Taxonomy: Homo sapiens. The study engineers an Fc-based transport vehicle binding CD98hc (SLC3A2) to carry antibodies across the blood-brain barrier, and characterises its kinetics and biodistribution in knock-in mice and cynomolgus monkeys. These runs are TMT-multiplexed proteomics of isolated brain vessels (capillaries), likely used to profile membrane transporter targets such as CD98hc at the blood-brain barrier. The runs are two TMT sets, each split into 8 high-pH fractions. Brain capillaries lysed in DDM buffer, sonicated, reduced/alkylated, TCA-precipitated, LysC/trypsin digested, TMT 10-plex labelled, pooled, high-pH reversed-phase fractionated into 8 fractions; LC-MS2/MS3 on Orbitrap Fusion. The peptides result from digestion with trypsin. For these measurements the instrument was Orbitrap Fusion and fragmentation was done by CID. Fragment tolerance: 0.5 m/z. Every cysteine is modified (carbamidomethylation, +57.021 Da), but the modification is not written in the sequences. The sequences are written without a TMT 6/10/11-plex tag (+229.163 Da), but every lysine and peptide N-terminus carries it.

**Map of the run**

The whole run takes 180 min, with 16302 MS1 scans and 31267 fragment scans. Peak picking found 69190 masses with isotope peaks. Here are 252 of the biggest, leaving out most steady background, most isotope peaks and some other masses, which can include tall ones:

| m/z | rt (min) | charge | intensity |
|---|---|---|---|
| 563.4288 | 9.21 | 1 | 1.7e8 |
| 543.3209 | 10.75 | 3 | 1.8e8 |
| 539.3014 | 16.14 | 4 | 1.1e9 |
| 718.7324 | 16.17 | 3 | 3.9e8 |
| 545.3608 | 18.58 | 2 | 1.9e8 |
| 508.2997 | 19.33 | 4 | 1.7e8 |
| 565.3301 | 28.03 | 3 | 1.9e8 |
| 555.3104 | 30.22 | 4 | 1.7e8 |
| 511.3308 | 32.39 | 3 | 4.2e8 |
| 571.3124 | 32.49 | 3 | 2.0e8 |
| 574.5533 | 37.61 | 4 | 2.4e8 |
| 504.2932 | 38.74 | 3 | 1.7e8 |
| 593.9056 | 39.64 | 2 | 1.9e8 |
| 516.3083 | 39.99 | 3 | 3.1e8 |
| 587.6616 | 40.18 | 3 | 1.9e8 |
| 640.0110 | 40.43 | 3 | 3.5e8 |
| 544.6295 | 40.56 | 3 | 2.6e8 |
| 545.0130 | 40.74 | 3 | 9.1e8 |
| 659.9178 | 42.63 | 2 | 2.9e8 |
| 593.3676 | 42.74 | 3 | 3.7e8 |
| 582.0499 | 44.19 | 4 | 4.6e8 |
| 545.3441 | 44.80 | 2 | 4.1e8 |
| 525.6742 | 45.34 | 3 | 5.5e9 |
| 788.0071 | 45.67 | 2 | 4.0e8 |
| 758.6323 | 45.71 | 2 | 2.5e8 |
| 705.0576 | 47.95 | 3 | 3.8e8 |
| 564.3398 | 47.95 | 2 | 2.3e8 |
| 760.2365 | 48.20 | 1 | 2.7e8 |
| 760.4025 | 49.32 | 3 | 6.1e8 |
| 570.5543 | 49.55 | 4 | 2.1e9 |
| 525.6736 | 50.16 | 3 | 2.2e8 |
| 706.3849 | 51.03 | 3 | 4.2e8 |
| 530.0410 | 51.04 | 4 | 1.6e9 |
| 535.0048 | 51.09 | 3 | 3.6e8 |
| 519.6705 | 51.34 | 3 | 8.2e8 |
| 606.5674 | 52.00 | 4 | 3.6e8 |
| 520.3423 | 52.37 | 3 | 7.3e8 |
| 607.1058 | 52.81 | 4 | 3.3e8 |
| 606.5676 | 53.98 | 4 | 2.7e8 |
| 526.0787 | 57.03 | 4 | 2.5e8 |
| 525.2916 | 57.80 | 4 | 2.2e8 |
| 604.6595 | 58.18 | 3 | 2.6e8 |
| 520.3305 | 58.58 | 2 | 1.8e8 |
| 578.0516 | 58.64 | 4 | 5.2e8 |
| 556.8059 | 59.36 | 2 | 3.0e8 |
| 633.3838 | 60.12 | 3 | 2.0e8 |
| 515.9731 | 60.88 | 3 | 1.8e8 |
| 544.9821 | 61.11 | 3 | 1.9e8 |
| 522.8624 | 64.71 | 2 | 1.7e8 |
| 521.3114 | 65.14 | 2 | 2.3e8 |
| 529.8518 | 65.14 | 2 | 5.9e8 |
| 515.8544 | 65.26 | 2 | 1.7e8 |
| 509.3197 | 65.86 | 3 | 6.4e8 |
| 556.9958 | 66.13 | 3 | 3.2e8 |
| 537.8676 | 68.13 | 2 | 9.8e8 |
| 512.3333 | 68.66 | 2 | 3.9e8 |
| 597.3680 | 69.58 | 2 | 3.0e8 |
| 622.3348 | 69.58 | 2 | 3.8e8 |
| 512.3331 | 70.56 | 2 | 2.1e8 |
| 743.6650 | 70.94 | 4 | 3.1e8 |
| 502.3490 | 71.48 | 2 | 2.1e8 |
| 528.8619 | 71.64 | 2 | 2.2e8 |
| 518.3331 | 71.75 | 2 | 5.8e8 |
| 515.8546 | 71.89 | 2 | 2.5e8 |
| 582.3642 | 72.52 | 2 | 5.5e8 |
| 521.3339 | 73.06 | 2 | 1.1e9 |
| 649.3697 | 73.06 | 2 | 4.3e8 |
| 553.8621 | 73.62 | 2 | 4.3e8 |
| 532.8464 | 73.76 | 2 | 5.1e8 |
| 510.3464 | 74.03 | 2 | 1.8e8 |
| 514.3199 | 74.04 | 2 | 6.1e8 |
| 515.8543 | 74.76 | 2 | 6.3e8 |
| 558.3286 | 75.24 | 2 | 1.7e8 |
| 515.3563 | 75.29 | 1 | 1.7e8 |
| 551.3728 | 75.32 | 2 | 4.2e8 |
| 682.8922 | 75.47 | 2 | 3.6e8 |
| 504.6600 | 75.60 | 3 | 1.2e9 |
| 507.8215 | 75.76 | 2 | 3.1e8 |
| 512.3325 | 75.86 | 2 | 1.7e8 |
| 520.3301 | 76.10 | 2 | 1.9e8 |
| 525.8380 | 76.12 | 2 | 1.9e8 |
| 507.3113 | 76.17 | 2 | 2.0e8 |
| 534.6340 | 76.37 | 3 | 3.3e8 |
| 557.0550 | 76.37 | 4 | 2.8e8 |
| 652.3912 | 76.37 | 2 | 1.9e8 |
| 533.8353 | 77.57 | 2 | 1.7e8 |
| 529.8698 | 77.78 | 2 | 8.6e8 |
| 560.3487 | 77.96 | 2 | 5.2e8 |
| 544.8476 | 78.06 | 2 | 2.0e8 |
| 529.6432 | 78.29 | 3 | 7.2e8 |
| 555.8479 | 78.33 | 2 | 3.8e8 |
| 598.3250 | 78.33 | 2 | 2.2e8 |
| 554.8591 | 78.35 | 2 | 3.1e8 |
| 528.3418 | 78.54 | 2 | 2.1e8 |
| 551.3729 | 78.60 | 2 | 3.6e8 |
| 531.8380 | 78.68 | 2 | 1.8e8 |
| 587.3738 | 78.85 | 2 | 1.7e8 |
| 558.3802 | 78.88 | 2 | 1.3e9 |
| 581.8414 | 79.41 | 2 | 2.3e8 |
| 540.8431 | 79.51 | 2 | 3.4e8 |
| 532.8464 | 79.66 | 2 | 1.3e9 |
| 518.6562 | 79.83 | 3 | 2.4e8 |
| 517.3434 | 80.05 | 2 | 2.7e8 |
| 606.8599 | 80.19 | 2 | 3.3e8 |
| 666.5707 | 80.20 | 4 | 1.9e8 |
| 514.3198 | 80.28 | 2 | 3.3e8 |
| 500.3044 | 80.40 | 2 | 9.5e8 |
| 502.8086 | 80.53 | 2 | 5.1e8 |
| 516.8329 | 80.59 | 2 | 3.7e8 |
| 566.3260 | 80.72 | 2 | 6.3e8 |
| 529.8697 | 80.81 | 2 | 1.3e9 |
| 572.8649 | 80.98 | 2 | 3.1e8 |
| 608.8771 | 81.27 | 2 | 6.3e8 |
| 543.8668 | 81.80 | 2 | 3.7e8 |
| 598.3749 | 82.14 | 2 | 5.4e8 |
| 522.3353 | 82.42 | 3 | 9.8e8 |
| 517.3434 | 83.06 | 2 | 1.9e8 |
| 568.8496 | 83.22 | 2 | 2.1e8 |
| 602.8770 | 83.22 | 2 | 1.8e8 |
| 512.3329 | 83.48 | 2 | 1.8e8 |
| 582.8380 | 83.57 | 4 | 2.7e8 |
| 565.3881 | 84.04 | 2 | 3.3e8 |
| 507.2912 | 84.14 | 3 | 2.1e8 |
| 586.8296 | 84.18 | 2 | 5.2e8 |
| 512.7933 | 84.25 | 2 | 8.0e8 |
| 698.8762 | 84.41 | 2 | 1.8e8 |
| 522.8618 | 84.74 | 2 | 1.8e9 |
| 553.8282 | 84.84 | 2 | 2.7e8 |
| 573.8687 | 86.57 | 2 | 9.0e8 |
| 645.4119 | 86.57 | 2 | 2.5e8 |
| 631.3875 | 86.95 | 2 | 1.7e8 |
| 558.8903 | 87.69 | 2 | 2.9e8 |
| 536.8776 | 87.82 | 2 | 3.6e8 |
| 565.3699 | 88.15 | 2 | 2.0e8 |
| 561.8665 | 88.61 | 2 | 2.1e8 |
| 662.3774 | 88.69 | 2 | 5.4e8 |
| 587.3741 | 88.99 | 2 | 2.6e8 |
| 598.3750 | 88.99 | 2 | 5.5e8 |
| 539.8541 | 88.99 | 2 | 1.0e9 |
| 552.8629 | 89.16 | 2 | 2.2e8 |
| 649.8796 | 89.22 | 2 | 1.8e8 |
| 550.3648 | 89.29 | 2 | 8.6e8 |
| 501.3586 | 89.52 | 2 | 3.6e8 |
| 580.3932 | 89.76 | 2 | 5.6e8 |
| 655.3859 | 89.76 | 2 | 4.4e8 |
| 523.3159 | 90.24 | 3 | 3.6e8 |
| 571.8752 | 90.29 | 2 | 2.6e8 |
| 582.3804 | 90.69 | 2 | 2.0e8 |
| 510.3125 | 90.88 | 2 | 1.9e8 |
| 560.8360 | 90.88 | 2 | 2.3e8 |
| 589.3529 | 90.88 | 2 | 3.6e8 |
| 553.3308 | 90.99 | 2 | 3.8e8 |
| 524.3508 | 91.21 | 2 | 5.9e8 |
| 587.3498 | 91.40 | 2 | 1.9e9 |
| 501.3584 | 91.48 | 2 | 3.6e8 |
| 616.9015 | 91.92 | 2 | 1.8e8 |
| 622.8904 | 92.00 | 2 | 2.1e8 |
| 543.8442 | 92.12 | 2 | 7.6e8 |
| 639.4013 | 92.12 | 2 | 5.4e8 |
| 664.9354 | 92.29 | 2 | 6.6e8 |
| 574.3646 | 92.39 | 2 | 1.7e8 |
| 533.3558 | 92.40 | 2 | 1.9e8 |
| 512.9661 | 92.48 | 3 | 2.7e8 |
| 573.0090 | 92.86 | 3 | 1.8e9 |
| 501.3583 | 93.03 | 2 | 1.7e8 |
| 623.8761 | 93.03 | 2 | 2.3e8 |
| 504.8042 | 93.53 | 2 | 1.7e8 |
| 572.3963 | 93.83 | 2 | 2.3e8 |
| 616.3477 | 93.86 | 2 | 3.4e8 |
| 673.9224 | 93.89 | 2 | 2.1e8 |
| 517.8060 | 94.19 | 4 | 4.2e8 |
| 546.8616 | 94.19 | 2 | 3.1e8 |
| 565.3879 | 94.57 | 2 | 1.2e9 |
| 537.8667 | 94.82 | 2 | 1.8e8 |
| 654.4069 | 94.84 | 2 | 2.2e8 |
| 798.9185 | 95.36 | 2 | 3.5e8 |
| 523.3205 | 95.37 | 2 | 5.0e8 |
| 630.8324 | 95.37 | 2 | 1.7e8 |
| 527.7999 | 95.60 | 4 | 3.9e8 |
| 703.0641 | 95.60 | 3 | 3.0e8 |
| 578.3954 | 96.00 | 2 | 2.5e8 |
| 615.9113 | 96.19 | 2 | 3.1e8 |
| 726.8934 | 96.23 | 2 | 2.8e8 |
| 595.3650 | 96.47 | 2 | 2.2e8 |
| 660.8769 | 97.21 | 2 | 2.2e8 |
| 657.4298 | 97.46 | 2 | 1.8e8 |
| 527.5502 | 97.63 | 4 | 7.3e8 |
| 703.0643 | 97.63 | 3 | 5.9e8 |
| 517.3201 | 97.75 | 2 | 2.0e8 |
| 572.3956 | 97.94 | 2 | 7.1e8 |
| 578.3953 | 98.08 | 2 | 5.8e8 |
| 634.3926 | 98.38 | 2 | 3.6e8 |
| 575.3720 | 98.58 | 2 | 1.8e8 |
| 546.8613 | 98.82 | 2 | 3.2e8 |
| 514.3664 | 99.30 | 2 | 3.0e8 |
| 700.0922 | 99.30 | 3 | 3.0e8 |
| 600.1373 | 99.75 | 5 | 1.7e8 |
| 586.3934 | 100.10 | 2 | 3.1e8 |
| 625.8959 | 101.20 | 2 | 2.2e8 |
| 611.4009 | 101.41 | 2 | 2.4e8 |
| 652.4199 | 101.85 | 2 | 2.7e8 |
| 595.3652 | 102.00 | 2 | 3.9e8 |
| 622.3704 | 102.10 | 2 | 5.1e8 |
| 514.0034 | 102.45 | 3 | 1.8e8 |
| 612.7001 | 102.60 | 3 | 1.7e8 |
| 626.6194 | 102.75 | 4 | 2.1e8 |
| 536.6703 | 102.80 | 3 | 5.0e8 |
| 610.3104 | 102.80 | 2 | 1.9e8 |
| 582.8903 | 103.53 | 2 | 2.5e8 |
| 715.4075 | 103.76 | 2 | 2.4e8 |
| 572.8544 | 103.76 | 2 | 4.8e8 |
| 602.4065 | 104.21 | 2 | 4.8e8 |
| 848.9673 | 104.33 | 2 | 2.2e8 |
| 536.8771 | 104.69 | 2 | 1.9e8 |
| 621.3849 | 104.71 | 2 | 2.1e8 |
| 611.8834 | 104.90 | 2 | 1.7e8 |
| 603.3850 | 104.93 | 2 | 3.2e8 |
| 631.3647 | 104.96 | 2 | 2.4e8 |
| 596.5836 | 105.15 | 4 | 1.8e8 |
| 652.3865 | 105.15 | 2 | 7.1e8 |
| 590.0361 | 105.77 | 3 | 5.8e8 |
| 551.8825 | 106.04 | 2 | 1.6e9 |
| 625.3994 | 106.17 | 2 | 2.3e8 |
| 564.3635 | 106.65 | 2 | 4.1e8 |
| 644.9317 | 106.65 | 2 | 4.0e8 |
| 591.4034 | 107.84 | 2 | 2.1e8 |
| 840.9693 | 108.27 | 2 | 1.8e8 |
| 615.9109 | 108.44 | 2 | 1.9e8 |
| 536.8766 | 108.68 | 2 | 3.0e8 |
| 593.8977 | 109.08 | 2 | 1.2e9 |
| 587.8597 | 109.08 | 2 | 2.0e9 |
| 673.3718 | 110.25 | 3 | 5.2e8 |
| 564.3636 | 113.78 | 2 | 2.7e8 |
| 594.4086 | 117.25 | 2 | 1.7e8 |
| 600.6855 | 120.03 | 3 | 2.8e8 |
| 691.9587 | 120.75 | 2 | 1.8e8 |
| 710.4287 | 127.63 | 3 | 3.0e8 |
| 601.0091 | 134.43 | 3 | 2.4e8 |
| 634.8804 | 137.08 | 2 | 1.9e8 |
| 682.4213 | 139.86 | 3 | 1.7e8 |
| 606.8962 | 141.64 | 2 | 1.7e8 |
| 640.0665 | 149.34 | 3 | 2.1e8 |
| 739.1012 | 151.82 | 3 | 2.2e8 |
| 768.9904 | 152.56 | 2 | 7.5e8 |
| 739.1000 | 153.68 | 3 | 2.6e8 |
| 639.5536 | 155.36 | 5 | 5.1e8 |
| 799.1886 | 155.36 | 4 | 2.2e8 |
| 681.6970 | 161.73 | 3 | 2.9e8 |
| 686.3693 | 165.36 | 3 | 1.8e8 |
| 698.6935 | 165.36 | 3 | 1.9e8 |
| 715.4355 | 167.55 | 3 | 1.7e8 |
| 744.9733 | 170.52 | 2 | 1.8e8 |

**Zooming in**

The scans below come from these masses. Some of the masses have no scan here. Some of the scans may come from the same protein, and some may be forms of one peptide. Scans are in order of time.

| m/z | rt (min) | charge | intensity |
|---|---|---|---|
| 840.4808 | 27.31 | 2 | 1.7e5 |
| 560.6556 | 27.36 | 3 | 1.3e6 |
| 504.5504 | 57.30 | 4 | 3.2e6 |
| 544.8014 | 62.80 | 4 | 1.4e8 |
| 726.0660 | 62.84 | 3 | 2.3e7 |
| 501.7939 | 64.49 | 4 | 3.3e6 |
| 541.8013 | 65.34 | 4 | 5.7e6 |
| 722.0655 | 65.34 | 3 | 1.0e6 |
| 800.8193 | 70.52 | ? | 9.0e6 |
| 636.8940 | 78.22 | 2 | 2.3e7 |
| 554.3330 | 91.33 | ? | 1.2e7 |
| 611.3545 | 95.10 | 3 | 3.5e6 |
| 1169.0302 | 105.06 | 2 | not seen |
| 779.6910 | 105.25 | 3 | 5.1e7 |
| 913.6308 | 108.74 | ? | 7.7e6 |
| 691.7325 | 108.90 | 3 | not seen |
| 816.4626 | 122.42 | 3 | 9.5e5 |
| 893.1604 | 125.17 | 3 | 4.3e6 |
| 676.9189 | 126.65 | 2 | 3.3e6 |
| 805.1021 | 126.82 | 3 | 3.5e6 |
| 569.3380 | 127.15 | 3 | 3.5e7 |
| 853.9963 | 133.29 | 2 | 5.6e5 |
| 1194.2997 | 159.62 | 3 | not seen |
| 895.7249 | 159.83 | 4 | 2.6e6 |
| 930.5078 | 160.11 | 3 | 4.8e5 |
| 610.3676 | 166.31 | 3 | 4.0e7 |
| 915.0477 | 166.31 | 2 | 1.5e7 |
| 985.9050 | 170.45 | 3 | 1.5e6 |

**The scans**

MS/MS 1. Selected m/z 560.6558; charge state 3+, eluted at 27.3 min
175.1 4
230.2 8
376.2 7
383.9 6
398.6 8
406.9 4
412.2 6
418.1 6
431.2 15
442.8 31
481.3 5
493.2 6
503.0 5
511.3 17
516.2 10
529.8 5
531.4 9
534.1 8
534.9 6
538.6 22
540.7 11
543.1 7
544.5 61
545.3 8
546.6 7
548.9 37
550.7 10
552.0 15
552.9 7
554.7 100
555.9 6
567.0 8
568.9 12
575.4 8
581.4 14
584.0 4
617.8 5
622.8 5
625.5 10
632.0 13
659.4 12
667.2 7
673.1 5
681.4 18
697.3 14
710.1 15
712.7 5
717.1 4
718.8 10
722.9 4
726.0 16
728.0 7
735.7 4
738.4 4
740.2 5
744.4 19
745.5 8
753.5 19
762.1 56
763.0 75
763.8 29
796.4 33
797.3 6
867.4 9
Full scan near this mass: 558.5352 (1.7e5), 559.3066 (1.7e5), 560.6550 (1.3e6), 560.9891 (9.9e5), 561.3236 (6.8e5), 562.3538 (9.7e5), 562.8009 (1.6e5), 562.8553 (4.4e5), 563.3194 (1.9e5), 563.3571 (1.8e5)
Labelled peaks:
ion	m/z
y1	175.1
y7²⁺	398.6
y4	418.1
b3	431.2
b7²⁺	442.8
b8²⁺ or y9-H2O²⁺	511.3
a4	516.2
y5	531.4
b4	544.5
b4 13C	545.3
precursor-H2O³⁺	554.7
y10²⁺	568.9
b9²⁺	575.4
y11²⁺	625.5
b10²⁺	632.0
y6	659.4
b11²⁺	681.4
y13²⁺	697.3
b12²⁺	710.1
b13-H2O²⁺	744.4
b13²⁺	753.5
y7	796.4
y7 13C	797.3
Potential peptides: {"GGSLPSRHQIVGSR": "99%"}
From: Basement membrane-specific heparan sulfate proteoglycan core protein (HSPG2, P98160)

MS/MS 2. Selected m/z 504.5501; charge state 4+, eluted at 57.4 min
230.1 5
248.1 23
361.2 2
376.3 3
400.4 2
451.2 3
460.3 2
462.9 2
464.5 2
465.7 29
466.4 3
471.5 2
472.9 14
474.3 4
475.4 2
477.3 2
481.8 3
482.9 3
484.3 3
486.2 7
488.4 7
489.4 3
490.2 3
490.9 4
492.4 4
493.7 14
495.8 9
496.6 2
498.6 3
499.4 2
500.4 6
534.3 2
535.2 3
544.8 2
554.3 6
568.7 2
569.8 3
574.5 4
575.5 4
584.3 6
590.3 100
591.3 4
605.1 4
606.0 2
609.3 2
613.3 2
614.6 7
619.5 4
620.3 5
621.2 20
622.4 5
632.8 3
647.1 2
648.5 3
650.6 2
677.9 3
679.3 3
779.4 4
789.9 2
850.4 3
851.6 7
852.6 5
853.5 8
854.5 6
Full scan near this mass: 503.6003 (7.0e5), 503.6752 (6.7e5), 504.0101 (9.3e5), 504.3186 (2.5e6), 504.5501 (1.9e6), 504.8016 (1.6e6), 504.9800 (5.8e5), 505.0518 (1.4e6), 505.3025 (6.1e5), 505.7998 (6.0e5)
Labelled peaks: -
Potential peptides: unknown

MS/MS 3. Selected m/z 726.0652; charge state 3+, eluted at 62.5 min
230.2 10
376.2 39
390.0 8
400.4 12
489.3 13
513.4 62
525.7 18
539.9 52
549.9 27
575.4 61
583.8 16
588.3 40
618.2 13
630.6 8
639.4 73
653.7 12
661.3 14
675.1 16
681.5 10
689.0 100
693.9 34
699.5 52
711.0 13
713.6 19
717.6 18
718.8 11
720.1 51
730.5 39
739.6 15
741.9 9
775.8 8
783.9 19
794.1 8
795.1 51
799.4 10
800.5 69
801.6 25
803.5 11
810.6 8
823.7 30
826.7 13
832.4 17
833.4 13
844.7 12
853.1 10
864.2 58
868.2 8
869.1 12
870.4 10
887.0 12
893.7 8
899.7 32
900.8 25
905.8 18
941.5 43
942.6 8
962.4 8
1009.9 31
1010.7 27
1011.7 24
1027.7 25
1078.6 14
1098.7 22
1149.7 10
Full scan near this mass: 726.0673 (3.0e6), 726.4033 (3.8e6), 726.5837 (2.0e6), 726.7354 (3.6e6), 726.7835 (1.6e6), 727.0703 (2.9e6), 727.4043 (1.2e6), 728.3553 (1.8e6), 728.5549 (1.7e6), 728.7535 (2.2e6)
Labelled peaks:
ion	m/z
y1	376.2
b1	390.0
b2	489.3
y2	513.4
b8²⁺	539.9
y7²⁺	549.9
b9²⁺	575.4
b3	588.3
b10-H2O²⁺	630.6
b10²⁺	639.4
b11²⁺	689.0
y3	699.5
precursor-H2O³⁺	720.1
b12-H2O²⁺	730.5
b12²⁺	739.6
y12²⁺	795.1
y4	800.5
y4 13C	801.6
b13-H2O²⁺	823.7
b13²⁺	832.4
y13²⁺	844.7
b6	870.4
y5	899.7
b7	941.5
b7 13C	942.6
y6	1027.7
b8	1078.6
y7	1098.7
b9	1149.7
Potential peptides: {"CVVPGQAHAQVTWHK": "99%"}
From: Basement membrane-specific heparan sulfate proteoglycan core protein (HSPG2, P98160)

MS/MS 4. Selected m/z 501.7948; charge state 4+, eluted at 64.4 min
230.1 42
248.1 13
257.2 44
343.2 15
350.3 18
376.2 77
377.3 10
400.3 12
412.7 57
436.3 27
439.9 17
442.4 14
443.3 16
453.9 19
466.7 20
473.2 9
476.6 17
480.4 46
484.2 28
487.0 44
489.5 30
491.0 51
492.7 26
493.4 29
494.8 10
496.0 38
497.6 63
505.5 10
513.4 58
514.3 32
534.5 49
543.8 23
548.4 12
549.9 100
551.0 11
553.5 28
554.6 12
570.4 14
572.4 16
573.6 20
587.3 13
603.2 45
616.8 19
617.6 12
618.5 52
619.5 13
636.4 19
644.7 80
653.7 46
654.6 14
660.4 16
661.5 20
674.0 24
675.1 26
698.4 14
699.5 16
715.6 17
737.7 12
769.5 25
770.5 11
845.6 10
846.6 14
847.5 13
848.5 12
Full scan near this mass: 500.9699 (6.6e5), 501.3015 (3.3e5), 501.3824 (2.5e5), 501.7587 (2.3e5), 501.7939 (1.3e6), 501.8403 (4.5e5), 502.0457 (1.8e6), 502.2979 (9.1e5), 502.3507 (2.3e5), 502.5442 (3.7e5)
Labelled peaks:
ion	m/z
y2²⁺ or b3²⁺	257.2
b1	343.2
y1	376.2
y1 13C	377.3
y8³⁺	412.7
b2	442.4
b7²⁺	453.9
b8²⁺	489.5
precursor-H2O⁴⁺	497.6
y2 or b3	513.4
y7²⁺	549.9
b9²⁺	553.5
b4	570.4
b10²⁺	603.2
y8²⁺	618.5
b11²⁺	653.7
b5	698.4
y3	699.5
b6	769.5
b6 13C	770.5
Potential peptides: {"LVAGQAHAQVTWHK": "99%"}
From: Basement membrane-specific heparan sulfate proteoglycan core protein (HSPG2, P98160)

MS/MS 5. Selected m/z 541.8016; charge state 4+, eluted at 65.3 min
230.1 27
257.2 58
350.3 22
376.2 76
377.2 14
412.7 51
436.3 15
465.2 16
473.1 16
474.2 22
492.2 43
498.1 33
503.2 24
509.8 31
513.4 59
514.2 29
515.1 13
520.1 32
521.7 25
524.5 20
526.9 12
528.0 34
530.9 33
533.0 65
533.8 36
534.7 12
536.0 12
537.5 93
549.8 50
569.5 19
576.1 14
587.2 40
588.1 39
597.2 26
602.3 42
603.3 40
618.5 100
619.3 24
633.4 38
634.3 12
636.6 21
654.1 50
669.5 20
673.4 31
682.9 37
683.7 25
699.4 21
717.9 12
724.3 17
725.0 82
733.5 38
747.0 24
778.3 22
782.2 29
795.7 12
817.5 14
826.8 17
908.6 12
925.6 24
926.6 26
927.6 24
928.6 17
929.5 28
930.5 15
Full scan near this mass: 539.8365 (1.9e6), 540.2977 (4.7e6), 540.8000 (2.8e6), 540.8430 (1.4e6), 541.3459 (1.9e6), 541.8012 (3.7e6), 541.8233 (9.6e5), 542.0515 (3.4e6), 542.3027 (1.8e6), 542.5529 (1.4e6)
Compared with scan 4, the neutral mass is about 160.03 Da heavier. The peaks in common include that scan's y1, y3, y7²⁺, y8²⁺ and y8³⁺. Moved by the same mass, divided by the ion's charge: scan 4's b1 to 503.2 (b2 here), b2 to 602.3 (b3 here), b6 to 929.5 (b7 here), b7²⁺ to 533.8 (b8²⁺ here), b8²⁺ to 569.5 (b9²⁺ here).
Labelled peaks:
ion	m/z
y3²⁺	350.3
y1	376.2
y1 13C	377.2
y8³⁺	412.7
b7²⁺	465.2
y11³⁺	498.1
b2	503.2
y2	513.4
b8²⁺	533.8
precursor-H2O⁴⁺	537.5
y7²⁺	549.8
b9²⁺	569.5
b3	602.3
y8²⁺	618.5
b10²⁺	633.4
y9²⁺	654.1
b4	673.4
b11²⁺	682.9
y3	699.4
y10²⁺	717.9
b12²⁺	733.5
y12²⁺	782.2
b13-H2O²⁺	817.5
b13²⁺	826.8
b7	929.5
b7 13C	930.5
Potential peptides: {"CLVAGQAHAQVTWHK": "99%"}
From: Basement membrane-specific heparan sulfate proteoglycan core protein (HSPG2, P98160)

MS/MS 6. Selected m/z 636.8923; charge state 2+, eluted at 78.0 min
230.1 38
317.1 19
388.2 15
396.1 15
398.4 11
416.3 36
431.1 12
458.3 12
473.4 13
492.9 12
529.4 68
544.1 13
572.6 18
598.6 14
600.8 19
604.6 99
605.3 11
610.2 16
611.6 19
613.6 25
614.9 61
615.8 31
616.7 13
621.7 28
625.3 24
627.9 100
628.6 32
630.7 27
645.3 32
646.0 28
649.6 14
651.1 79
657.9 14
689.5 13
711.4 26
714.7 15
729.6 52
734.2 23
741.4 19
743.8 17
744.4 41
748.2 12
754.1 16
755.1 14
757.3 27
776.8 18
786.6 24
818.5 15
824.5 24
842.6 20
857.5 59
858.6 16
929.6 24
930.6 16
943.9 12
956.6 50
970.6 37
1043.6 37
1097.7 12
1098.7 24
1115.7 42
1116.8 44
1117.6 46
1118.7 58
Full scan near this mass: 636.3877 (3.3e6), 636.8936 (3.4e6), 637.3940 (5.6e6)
Labelled peaks:
ion	m/z
b1	317.1
a2	388.2
b2	416.3
b3	529.4
precursor-H2O²⁺	627.9
y5	645.3
b5-H2O	711.4
b5	729.6
y6	744.4
b6-H2O	824.5
b6	842.6
y7	857.5
y7 13C	858.6
y8	956.6
b7	970.6
b8	1098.7
Potential peptides: {"SVLVTIQQR": "99%"}
From: Basement membrane-specific heparan sulfate proteoglycan core protein (HSPG2, P98160)

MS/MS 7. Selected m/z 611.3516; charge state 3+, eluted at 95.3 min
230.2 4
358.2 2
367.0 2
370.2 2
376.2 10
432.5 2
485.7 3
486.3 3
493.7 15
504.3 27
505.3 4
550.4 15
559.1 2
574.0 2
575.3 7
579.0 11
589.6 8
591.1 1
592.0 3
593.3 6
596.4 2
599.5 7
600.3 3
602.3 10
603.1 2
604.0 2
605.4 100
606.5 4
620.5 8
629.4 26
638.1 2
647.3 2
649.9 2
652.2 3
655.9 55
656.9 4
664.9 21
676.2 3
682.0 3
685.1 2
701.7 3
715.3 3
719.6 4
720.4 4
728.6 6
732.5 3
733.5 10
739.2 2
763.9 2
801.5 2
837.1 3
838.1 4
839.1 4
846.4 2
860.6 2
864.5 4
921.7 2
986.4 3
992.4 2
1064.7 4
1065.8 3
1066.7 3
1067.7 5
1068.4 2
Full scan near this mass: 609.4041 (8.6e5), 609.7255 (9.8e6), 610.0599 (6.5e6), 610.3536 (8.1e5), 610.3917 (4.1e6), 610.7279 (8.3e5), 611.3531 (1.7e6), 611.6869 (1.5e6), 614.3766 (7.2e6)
Labelled peaks:
ion	m/z
y1	376.2
y2-H2O	486.3
b7²⁺	493.7
y2	504.3
y2 13C	505.3
b8²⁺	550.4
y3	575.3
b9²⁺	579.0
b3	602.3
b3 13C	603.1
precursor-H2O³⁺	605.4
b10²⁺	629.4
b11-H2O²⁺	655.9
b11²⁺	664.9
y5-H2O	715.3
y5	733.5
b7	986.4
Potential peptides: {"VCLAQNALGTAQK": "99%"}
From: Basement membrane-specific heparan sulfate proteoglycan core protein (HSPG2, P98160)

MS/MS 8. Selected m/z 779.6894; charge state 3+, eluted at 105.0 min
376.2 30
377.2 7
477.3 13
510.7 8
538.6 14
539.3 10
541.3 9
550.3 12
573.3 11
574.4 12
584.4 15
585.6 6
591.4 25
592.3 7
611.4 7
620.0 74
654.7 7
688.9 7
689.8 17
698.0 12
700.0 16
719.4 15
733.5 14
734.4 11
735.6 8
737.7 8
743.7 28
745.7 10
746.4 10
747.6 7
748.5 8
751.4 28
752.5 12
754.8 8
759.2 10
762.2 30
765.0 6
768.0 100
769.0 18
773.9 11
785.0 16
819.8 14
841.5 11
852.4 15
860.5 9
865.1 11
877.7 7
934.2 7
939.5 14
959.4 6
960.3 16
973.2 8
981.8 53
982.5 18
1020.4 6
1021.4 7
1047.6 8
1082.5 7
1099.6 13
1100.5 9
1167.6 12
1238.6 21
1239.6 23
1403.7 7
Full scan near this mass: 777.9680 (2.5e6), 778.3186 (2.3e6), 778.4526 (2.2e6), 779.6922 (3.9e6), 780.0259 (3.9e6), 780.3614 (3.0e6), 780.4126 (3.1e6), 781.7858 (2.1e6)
Labelled peaks:
ion	m/z
y1 or y4²⁺	376.2
y2	477.3
b6²⁺	510.7
y7-H2O²⁺	541.3
y7²⁺	550.3
y3-NH3	574.4
b7²⁺	584.4
y3	591.4
y3 13C	592.3
b8²⁺	620.0
b9²⁺	700.0
y4-H2O	733.5
b4	746.4
y4	751.4
y4 13C	752.5
precursor-H2O³⁺	773.9
b11-H2O²⁺	785.0
y5	852.4
b5	860.5
y6	939.5
b14²⁺	981.8
b6	1020.4
y7-NH3	1082.5
y7	1099.6
y7 13C	1100.5
b7	1167.6
b8	1238.6
Potential peptides: {"AWCVNCFACSTCNTK": "99%"}
From: LIM and senescent cell antigen-like-containing domain protein 1 (LIMS1, P48059)

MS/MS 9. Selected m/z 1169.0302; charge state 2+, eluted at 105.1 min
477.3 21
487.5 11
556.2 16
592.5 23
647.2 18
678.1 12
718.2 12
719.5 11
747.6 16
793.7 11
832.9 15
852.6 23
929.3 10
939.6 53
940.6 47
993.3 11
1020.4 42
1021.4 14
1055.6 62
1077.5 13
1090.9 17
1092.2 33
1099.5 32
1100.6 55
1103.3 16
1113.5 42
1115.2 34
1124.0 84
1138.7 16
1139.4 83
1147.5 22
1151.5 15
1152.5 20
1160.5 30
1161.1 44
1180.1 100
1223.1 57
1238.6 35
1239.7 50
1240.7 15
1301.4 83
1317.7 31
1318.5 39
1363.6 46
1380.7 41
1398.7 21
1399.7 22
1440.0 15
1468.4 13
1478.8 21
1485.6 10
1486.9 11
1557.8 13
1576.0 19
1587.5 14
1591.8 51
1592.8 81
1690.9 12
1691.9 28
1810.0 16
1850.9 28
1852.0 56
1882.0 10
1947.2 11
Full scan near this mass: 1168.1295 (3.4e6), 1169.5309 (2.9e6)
Same neutral mass as scan 8, at another charge and at about the same time. The peaks in common include scan 8's b6, b8, y2, y5, y6 and y7.
Labelled peaks:
ion	m/z
y2	477.3
b2	487.5
y5	852.6
y6	939.6
b6	1020.4
b6 13C	1021.4
y7	1099.5
b8	1238.6
y9	1317.7
b9	1398.7
b9 13C	1399.7
b10	1485.6
y11	1591.8
y12	1690.9
y13	1850.9
Potential peptides: {"AWCVNCFACSTCNTK": "99%"}
From: LIM and senescent cell antigen-like-containing domain protein 1 (LIMS1, P48059)

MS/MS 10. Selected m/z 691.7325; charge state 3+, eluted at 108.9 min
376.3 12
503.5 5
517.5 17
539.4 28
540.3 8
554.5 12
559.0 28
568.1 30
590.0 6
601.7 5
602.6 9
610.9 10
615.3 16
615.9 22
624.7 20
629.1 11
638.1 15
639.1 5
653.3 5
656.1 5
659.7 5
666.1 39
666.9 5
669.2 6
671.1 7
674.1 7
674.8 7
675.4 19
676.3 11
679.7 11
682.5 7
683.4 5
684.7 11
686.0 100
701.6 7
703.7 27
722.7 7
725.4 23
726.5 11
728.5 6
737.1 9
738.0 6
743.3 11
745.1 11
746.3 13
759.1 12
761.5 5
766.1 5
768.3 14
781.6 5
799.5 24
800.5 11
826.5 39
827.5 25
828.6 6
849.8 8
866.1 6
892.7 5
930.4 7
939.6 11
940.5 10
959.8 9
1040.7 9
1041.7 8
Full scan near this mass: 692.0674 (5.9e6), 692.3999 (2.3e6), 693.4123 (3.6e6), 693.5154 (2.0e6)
Labelled peaks:
ion	m/z
y1	376.3
b8²⁺	517.5
y2	539.4
y2 13C	540.3
b9-H2O²⁺	559.0
b9²⁺	568.1
b10²⁺	624.7
y8²⁺	638.1
b11-H2O²⁺	666.1
b11²⁺	674.8
precursor-H2O³⁺	686.0
y3	725.4
y3 13C	726.5
b5	728.5
b12-H2O²⁺	759.1
b6	799.5
b6 13C	800.5
y4	826.5
y4 13C	827.5
b13²⁺	849.8
y13²⁺	866.1
y5	939.6
y6	1040.7
Potential peptides: {"LVASQAPHTITWYK": "99%"}
From: Basement membrane-specific heparan sulfate proteoglycan core protein (HSPG2, P98160)

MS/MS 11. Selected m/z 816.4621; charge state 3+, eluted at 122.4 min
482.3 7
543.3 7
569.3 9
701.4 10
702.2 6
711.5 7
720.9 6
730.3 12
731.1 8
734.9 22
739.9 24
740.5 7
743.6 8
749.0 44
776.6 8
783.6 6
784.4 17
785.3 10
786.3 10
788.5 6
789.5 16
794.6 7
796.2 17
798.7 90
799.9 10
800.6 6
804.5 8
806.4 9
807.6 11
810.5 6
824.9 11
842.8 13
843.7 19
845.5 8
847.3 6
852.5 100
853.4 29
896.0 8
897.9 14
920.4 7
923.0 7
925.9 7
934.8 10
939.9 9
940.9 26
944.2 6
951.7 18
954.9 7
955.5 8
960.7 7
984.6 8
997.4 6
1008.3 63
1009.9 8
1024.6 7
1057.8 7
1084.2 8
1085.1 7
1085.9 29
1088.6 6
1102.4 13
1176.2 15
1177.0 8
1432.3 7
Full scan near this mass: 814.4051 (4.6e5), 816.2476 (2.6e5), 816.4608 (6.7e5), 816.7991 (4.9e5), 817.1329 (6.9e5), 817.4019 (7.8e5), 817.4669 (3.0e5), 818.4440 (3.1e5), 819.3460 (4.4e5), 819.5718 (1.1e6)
Labelled peaks:
ion	m/z
y4	482.3
b3	543.3
y5 or y17³⁺	569.3
b13-H2O²⁺	739.9
b5	743.6
b13²⁺	749.0
b14-H2O²⁺	789.5
b14²⁺	798.7
b15²⁺	847.3
y8	852.5
y8 13C	853.4
b17²⁺	939.9
y19-H2O²⁺	944.2
y9	951.7
b7	984.6
y20²⁺	1009.9
y10	1088.6
Potential peptides: {"SLIVTIQGSGSSHVPSVSPPIR": "99%"}
From: Basement membrane-specific heparan sulfate proteoglycan core protein (HSPG2, P98160)

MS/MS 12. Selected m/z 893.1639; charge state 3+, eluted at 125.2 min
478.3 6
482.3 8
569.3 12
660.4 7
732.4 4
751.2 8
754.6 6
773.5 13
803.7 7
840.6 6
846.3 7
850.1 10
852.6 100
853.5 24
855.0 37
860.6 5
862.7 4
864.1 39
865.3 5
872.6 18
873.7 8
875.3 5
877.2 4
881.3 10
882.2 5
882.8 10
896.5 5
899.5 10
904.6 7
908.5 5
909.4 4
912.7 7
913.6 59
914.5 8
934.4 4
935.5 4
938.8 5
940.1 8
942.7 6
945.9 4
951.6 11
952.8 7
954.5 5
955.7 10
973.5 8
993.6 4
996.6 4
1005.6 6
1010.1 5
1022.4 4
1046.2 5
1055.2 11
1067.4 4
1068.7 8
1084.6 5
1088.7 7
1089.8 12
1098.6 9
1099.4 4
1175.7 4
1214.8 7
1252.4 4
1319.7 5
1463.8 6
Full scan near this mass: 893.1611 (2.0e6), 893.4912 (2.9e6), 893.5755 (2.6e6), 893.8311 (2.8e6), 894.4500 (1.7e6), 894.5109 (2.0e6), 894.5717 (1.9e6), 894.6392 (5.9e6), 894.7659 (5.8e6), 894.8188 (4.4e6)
Relative to scan 11, the neutral mass is about 230.11 Da heavier. Shared peaks include that scan's y4, y8, y9 and y10. Shifted by that mass, divided by the ion's charge: scan 11's b3 to 773.5 (b5 here), b5 to 973.5 (b7 here), b7 to 1214.8 (b9 here), b13²⁺ to 864.1 (b15²⁺ here), b14²⁺ to 913.6 (b16²⁺ here).
Labelled peaks:
ion	m/z
y4	482.3
y5	569.3
y15²⁺	732.4
b5	773.5
y8	852.6
y8 13C	853.5
b15-H2O²⁺	855.0
b15²⁺	864.1
b6	872.6
b6 13C	873.7
b16²⁺	913.6
y9	951.6
y9 13C	952.8
b7-H2O	955.7
b7	973.5
b18²⁺	1005.6
b19²⁺	1055.2
b8-H2O	1068.7
y10	1088.7
b20-H2O²⁺	1089.8
b20²⁺	1098.6
y11	1175.7
b9	1214.8
b23²⁺	1252.4
y13	1319.7
y15	1463.8
Potential peptides: {"ETSLIVTIQGSGSSHVPSVSPPIR": "99%"}
From: Basement membrane-specific heparan sulfate proteoglycan core protein (HSPG2, P98160)

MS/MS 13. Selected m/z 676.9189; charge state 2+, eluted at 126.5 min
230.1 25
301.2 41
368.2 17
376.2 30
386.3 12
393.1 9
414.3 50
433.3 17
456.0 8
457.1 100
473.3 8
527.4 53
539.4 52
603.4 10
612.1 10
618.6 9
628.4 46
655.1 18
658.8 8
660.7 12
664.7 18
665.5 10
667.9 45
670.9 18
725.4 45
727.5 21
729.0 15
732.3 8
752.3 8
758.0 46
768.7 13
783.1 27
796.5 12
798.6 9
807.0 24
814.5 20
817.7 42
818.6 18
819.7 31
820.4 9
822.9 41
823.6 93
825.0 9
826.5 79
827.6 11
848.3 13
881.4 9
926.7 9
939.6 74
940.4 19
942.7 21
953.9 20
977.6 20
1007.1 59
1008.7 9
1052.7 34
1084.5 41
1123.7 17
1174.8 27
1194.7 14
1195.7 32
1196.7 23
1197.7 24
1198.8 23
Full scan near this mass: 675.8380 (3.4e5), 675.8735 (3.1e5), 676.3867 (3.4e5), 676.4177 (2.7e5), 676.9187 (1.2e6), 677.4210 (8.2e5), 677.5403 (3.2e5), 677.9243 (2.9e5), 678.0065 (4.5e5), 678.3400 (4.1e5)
Labelled peaks:
ion	m/z
b1	301.2
y1	376.2
a2	386.3
b2	414.3
b3	527.4
y2	539.4
b4	628.4
precursor-H2O²⁺	667.9
y3	725.4
b5-H2O	796.5
b5	814.5
y4	826.5
y4 13C	827.6
y5	939.6
b6	977.6
y6	1052.7
Potential peptides: {"AIITWYK": "99%"}
From: Basement membrane-specific heparan sulfate proteoglycan core protein (HSPG2, P98160)

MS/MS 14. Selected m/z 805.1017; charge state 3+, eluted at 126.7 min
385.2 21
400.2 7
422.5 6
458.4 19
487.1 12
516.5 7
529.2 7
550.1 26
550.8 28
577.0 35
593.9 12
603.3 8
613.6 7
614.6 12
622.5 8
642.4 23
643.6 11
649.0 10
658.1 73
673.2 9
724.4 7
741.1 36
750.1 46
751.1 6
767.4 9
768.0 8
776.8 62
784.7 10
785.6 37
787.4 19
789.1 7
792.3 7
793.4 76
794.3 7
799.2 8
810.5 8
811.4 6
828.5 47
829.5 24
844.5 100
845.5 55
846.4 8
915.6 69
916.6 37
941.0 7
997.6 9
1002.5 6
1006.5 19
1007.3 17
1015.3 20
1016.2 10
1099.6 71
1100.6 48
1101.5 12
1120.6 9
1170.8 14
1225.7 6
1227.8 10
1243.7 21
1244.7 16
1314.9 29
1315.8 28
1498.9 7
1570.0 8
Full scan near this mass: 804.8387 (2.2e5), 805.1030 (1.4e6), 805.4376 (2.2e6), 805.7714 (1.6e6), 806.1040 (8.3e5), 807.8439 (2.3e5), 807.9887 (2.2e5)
Labelled peaks:
ion	m/z
y3	385.2
y9²⁺ or b7²⁺	458.4
y4	516.5
b3	529.2
y11²⁺ or b9²⁺	550.8
y12²⁺	593.9
y5	603.3
b11²⁺ or a4	614.6
y13²⁺	622.5
b4	642.4
b4 13C	643.6
b12-H2O²⁺ or y14-H2O²⁺	649.0
y14²⁺ or b12²⁺	658.1
b14-H2O²⁺ or y16-H2O²⁺	741.1
y16²⁺ or b14²⁺	750.1
b15-H2O²⁺	776.8
b15²⁺	785.6
y17²⁺	793.4
precursor-H2O³⁺	799.2
b6-H2O	810.5
b6	828.5
b6 13C	829.5
y8	844.5
y8 13C	845.5
y9 or b7	915.6
y10	1002.5
b20²⁺	1015.3
y11 or b9	1099.6
b22²⁺	1120.6
b10	1170.8
y13-H2O	1225.7
b11	1227.8
y13	1243.7
y13 13C	1244.7
b12 or y14	1314.9
b15	1570.0
Potential peptides: {"SIVISVSPSAGSPSAPGSSMPIR": "99%"}
From: Basement membrane-specific heparan sulfate proteoglycan core protein (HSPG2, P98160)

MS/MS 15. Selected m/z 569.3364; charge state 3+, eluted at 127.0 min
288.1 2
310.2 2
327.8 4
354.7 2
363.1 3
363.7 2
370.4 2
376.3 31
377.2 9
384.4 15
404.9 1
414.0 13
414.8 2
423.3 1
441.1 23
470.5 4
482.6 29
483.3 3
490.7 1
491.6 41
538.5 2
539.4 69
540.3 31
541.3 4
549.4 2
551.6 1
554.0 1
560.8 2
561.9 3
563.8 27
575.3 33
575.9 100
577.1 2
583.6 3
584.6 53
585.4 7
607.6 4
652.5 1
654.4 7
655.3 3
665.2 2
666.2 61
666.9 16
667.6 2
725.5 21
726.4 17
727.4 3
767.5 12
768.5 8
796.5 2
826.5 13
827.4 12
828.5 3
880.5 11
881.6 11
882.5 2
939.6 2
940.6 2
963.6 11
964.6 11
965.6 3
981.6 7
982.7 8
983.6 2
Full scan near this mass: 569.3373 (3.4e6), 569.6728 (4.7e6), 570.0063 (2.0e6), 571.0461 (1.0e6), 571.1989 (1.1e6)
Compared with scan 13, this peptide measures about 353.16 Da heavier. The peaks in common include that scan's y1, y2, y3 and y4. Shifted by that mass: that scan's b1 to 654.4 (b4 here), b2 to 767.5 (b5 here), b3 to 880.5 (b6 here), b4 to 981.6 (b7 here).
Labelled peaks:
ion	m/z
y1	376.3
y1 13C	377.2
b5²⁺	384.4
y4²⁺	414.0
b6²⁺	441.1
y5²⁺	470.5
b7-H2O²⁺	482.6
b7²⁺	491.6
y2	539.4
y2 13C	540.3
b8-H2O²⁺	575.3
b8²⁺	584.6
b4	654.4
b4 13C	655.3
b9²⁺	666.2
y3	725.5
b5	767.5
y4	826.5
b6	880.5
b7-H2O	963.6
b7	981.6
Potential peptides: {"QPQAIITWYK": "99%"}
From: Basement membrane-specific heparan sulfate proteoglycan core protein (HSPG2, P98160)

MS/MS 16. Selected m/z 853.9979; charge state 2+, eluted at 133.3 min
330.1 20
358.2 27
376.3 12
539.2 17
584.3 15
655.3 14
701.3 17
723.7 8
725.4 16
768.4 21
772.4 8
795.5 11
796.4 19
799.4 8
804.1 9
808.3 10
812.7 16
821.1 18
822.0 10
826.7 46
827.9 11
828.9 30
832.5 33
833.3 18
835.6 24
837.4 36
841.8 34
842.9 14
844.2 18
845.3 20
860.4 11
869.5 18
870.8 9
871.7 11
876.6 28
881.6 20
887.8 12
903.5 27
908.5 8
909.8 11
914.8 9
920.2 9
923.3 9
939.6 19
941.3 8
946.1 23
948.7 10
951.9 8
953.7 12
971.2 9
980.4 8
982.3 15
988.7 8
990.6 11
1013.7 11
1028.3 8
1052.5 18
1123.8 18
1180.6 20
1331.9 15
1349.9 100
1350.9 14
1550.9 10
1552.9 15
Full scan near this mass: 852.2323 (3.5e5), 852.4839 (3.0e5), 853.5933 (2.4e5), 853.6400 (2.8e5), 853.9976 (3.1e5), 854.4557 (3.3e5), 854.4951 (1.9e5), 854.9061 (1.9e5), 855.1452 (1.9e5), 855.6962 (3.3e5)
Against scan 15, this peptide measures about 0.99 Da heavier. The peaks in common include scan 15's y1, y2, y3 and y4.
Labelled peaks:
ion	m/z
a1	330.1
b1	358.2
y1	376.3
y2	539.2
b3	584.3
b4	655.3
y3	725.4
b5	768.4
y4	826.7
precursor-H2O²⁺	845.3
b6	881.6
y5	939.6
y6	1052.5
y7	1123.8
b9 or y9-H2O	1331.9
y9	1349.9
y9 13C	1350.9
Potential peptides: {"QPQ[Deamidated]AIITWYK": "95%"}
From: Basement membrane-specific heparan sulfate proteoglycan core protein (HSPG2, P98160)

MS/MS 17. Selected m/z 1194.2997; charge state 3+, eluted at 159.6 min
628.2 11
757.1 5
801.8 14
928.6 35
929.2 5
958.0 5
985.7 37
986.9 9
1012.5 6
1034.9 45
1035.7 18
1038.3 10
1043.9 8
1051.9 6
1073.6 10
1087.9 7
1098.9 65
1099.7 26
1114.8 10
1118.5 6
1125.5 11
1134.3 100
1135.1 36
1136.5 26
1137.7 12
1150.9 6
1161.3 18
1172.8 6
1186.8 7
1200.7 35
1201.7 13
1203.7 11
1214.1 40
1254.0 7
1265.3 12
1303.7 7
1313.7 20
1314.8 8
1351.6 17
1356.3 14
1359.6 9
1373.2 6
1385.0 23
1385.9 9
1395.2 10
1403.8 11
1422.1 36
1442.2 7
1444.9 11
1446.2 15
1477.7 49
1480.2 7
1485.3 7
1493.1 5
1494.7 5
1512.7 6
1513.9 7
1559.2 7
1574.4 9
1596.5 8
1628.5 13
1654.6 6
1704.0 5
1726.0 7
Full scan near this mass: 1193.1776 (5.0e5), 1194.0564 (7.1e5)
Labelled peaks:
ion	m/z
y5	628.2
y21³⁺	801.8
b16²⁺	928.6
b18²⁺	1034.9
b19²⁺	1098.9
b20-H2O²⁺ or b20-NH3²⁺	1125.5
b20²⁺	1134.3
y10	1200.7
y11	1313.7
y11 13C	1314.8
b24²⁺	1359.6
y12	1385.0
y12 13C	1385.9
y13-H2O	1494.7
b13-NH3	1513.9
Potential peptides: {"CTATNAAGTTQSHVLLLVQALPQISM[Oxidation]PQEVR picked at isotope +1": "55%", "CTATN[Deamidated]AAGTTQSHVLLLVQALPQISM[Oxidation]PQEVR": "20%", "CTATNAAGTTQ[Deamidated]SHVLLLVQALPQISM[Oxidation]PQEVR": "5%"}
From: Basement membrane-specific heparan sulfate proteoglycan core protein (HSPG2, P98160), if the peptide is right

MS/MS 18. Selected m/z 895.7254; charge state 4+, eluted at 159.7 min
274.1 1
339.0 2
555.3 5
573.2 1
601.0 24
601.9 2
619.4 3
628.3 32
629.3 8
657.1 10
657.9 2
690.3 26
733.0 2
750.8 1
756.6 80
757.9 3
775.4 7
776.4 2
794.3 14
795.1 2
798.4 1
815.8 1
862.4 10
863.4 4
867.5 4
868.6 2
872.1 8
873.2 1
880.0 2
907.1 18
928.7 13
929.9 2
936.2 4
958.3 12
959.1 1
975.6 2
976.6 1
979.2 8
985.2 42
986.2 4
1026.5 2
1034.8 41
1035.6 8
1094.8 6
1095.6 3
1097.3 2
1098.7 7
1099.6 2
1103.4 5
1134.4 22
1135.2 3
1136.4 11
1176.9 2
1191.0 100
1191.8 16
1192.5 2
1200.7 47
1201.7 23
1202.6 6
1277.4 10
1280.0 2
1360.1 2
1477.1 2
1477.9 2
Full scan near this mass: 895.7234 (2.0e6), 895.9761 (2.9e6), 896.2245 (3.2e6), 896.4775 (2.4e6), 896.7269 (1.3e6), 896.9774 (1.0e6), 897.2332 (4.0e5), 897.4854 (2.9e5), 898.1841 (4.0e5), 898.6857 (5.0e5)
Labelled peaks:
ion	m/z
y10²⁺	601.0
y5	628.3
y5 13C	629.3
y6	775.4
y6 13C	776.4
y7	862.4
y7 13C	863.4
b15²⁺	872.1
b16²⁺	928.7
b17²⁺	985.2
b18²⁺	1034.8
b19²⁺	1098.7
b20²⁺	1134.4
b21²⁺	1191.0
y10	1200.7
b24²⁺	1360.1
b26²⁺	1477.1
Potential peptides: {"CTATNAAGTTQSHVLLLVQALPQISM[Oxidation]PQEVR": "99%"}
From: Basement membrane-specific heparan sulfate proteoglycan core protein (HSPG2, P98160)

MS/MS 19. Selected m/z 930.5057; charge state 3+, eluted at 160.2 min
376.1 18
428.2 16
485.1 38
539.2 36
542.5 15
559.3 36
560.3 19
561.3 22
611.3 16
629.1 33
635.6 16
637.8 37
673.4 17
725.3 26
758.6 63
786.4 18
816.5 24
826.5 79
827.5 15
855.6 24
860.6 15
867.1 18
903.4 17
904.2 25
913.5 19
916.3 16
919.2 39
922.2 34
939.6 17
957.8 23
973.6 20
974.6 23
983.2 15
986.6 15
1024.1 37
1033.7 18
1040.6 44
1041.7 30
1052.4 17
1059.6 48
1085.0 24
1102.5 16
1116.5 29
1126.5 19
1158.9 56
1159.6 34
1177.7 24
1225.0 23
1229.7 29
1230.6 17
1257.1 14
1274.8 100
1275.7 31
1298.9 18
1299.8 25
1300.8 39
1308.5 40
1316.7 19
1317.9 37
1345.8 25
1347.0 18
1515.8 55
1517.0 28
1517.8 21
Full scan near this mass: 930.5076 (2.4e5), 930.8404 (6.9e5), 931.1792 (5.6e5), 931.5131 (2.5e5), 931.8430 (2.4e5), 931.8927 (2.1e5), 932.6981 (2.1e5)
Relative to scan 10, the neutral mass is about 716.32 Da heavier. Shared peaks include scan 10's y1, y2, y3, y4, y5, y6 and y8²⁺. Moved by the same mass: scan 10's b6 to 1515.8 (b12 here).
Labelled peaks:
ion	m/z
y1	376.1
y2	539.2
b3	559.3
y8²⁺	637.8
y9²⁺	673.4
y3	725.3
b12²⁺	758.6
b5	786.4
y12²⁺	816.5
y4	826.5
y4 13C	827.5
y5	939.6
b16-H2O²⁺	973.6
b17-H2O²⁺	1024.1
y6	1040.6
y6 13C	1041.7
b7 or y16²⁺	1059.6
y17²⁺	1116.5
b18²⁺	1126.5
b8	1158.9
y7	1177.7
b9	1229.7
b9 13C	1230.6
y8	1274.8
y8 13C	1275.7
b10	1316.7
y9	1345.8
b12	1515.8
b12 13C	1517.0
Potential peptides: {"TLDLNCLVASQAPHTITWYK": "99%"}
From: Basement membrane-specific heparan sulfate proteoglycan core protein (HSPG2, P98160)

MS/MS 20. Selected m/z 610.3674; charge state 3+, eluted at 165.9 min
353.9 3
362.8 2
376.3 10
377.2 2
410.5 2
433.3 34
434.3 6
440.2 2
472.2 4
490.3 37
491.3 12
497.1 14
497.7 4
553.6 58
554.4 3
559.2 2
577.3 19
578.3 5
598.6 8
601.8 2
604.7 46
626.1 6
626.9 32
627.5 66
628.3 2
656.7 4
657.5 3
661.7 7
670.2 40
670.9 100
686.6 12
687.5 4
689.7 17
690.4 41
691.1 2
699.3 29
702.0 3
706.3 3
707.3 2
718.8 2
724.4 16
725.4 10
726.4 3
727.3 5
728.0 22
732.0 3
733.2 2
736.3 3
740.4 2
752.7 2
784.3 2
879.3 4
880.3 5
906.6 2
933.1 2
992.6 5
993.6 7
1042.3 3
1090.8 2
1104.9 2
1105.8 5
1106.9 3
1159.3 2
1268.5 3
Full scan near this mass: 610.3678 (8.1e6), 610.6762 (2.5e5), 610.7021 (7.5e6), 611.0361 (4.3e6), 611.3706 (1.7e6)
Labelled peaks:
ion	m/z
y1	376.3
y1 13C	377.2
y2	433.3
y2 13C	434.3
y3	490.3
y3 13C	491.3
b8²⁺	497.1
b9²⁺ or y9²⁺	553.6
y4	577.3
y4 13C	578.3
precursor-H2O³⁺	604.7
b10²⁺	626.9
b11²⁺	670.2
y12-H2O²⁺	686.6
b12²⁺	699.3
y5	724.4
y5 13C	725.4
b7	879.3
b8	992.6
Potential peptides: {"PLAPDGVLLFSGGK": "99%"}
From: Basement membrane-specific heparan sulfate proteoglycan core protein (HSPG2, P98160)

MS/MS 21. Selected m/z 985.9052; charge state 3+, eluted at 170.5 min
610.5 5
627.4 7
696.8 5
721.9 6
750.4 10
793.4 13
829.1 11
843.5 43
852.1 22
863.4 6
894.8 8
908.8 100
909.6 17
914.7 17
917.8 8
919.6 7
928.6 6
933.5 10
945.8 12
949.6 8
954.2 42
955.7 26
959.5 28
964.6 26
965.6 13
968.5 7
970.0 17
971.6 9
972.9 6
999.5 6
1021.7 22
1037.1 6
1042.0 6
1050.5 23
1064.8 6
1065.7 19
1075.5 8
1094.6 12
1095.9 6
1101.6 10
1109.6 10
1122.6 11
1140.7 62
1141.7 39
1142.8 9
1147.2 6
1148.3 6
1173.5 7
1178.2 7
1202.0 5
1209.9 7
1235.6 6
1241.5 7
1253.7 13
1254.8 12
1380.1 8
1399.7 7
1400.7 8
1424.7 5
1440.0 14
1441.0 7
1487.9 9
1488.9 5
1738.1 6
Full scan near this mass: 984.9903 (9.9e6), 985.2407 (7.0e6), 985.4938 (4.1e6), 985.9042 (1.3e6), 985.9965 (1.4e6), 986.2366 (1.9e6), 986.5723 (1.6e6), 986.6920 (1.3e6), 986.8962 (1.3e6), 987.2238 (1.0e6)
Labelled peaks:
ion	m/z
b10²⁺	610.5
y9²⁺	627.4
b15²⁺	852.1
b16²⁺	908.8
y6	914.7
y15²⁺	917.8
b7	928.6
b18²⁺	1021.7
b19²⁺	1050.5
b8	1065.7
b9	1122.6
y8	1140.7
y8 13C	1141.7
b22²⁺	1241.5
y9	1253.7
y9 13C	1254.8
y11	1440.0
y11 13C	1441.0
Potential peptides: {"SVVNLSVHGPPTVSVLPEGPVWVK": "99%"}
From: Basement membrane-specific heparan sulfate proteoglycan core protein (HSPG2, P98160)

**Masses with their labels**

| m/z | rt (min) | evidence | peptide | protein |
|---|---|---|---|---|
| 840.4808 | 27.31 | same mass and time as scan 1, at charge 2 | GGSLPSRHQIVGSR | HSPG2 |
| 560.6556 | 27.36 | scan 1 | GGSLPSRHQIVGSR | HSPG2 |
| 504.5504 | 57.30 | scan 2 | unassigned | - |
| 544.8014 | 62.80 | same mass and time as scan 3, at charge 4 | CVVPGQAHAQVTWHK | HSPG2 |
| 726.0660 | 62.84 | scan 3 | CVVPGQAHAQVTWHK | HSPG2 |
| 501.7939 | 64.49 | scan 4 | LVAGQAHAQVTWHK | HSPG2 |
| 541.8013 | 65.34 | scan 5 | CLVAGQAHAQVTWHK | HSPG2 |
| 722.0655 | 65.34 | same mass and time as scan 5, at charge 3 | CLVAGQAHAQVTWHK | HSPG2 |
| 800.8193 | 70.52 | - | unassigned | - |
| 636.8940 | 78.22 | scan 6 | SVLVTIQQR | HSPG2 |
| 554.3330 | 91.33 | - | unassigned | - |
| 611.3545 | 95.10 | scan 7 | VCLAQNALGTAQK | HSPG2 |
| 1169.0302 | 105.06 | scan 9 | AWCVNCFACSTCNTK | LIMS1 |
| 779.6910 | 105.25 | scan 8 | AWCVNCFACSTCNTK | LIMS1 |
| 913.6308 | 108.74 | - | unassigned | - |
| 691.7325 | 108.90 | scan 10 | LVASQAPHTITWYK | HSPG2 |
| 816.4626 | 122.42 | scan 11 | SLIVTIQGSGSSHVPSVSPPIR | HSPG2 |
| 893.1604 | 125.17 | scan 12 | ETSLIVTIQGSGSSHVPSVSPPIR | HSPG2 |
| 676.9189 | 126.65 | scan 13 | AIITWYK | HSPG2 |
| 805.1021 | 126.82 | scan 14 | SIVISVSPSAGSPSAPGSSMPIR | HSPG2 |
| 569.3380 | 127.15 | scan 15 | QPQAIITWYK | HSPG2 |
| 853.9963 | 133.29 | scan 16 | QPQ[Deamidated]AIITWYK | HSPG2 |
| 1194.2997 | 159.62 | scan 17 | CTATNAAGTTQSHVLLLVQALPQISM[Oxidation]PQEVR picked at isotope +1 (uncertain) | HSPG2, if the peptide is right |
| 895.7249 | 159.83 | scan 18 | CTATNAAGTTQSHVLLLVQALPQISM[Oxidation]PQEVR | HSPG2 |
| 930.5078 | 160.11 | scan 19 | TLDLNCLVASQAPHTITWYK | HSPG2 |
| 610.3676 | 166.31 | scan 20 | PLAPDGVLLFSGGK | HSPG2 |
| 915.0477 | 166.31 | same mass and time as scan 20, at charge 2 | PLAPDGVLLFSGGK | HSPG2 |
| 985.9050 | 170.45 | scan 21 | SVVNLSVHGPPTVSVLPEGPVWVK | HSPG2 |

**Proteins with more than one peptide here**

- Scans 1, 3, 4, 5, 6, 7, 10, 11, 12, 13, 14, 15, 16, 18, 19, 20 and 21: 16 peptides of Basement membrane-specific heparan sulfate proteoglycan core protein (HSPG2, P98160). These scans cover residues 2173-2187, 2458-2472, 2515-2523, 2550-2569, 2571-2584, 2610-2633, 2656-2665, 2708-2730, 3102-3125, 3184-3196, 3555-3585 and 3959-3972 of its 4391 residues. Scan 17 may belong here too.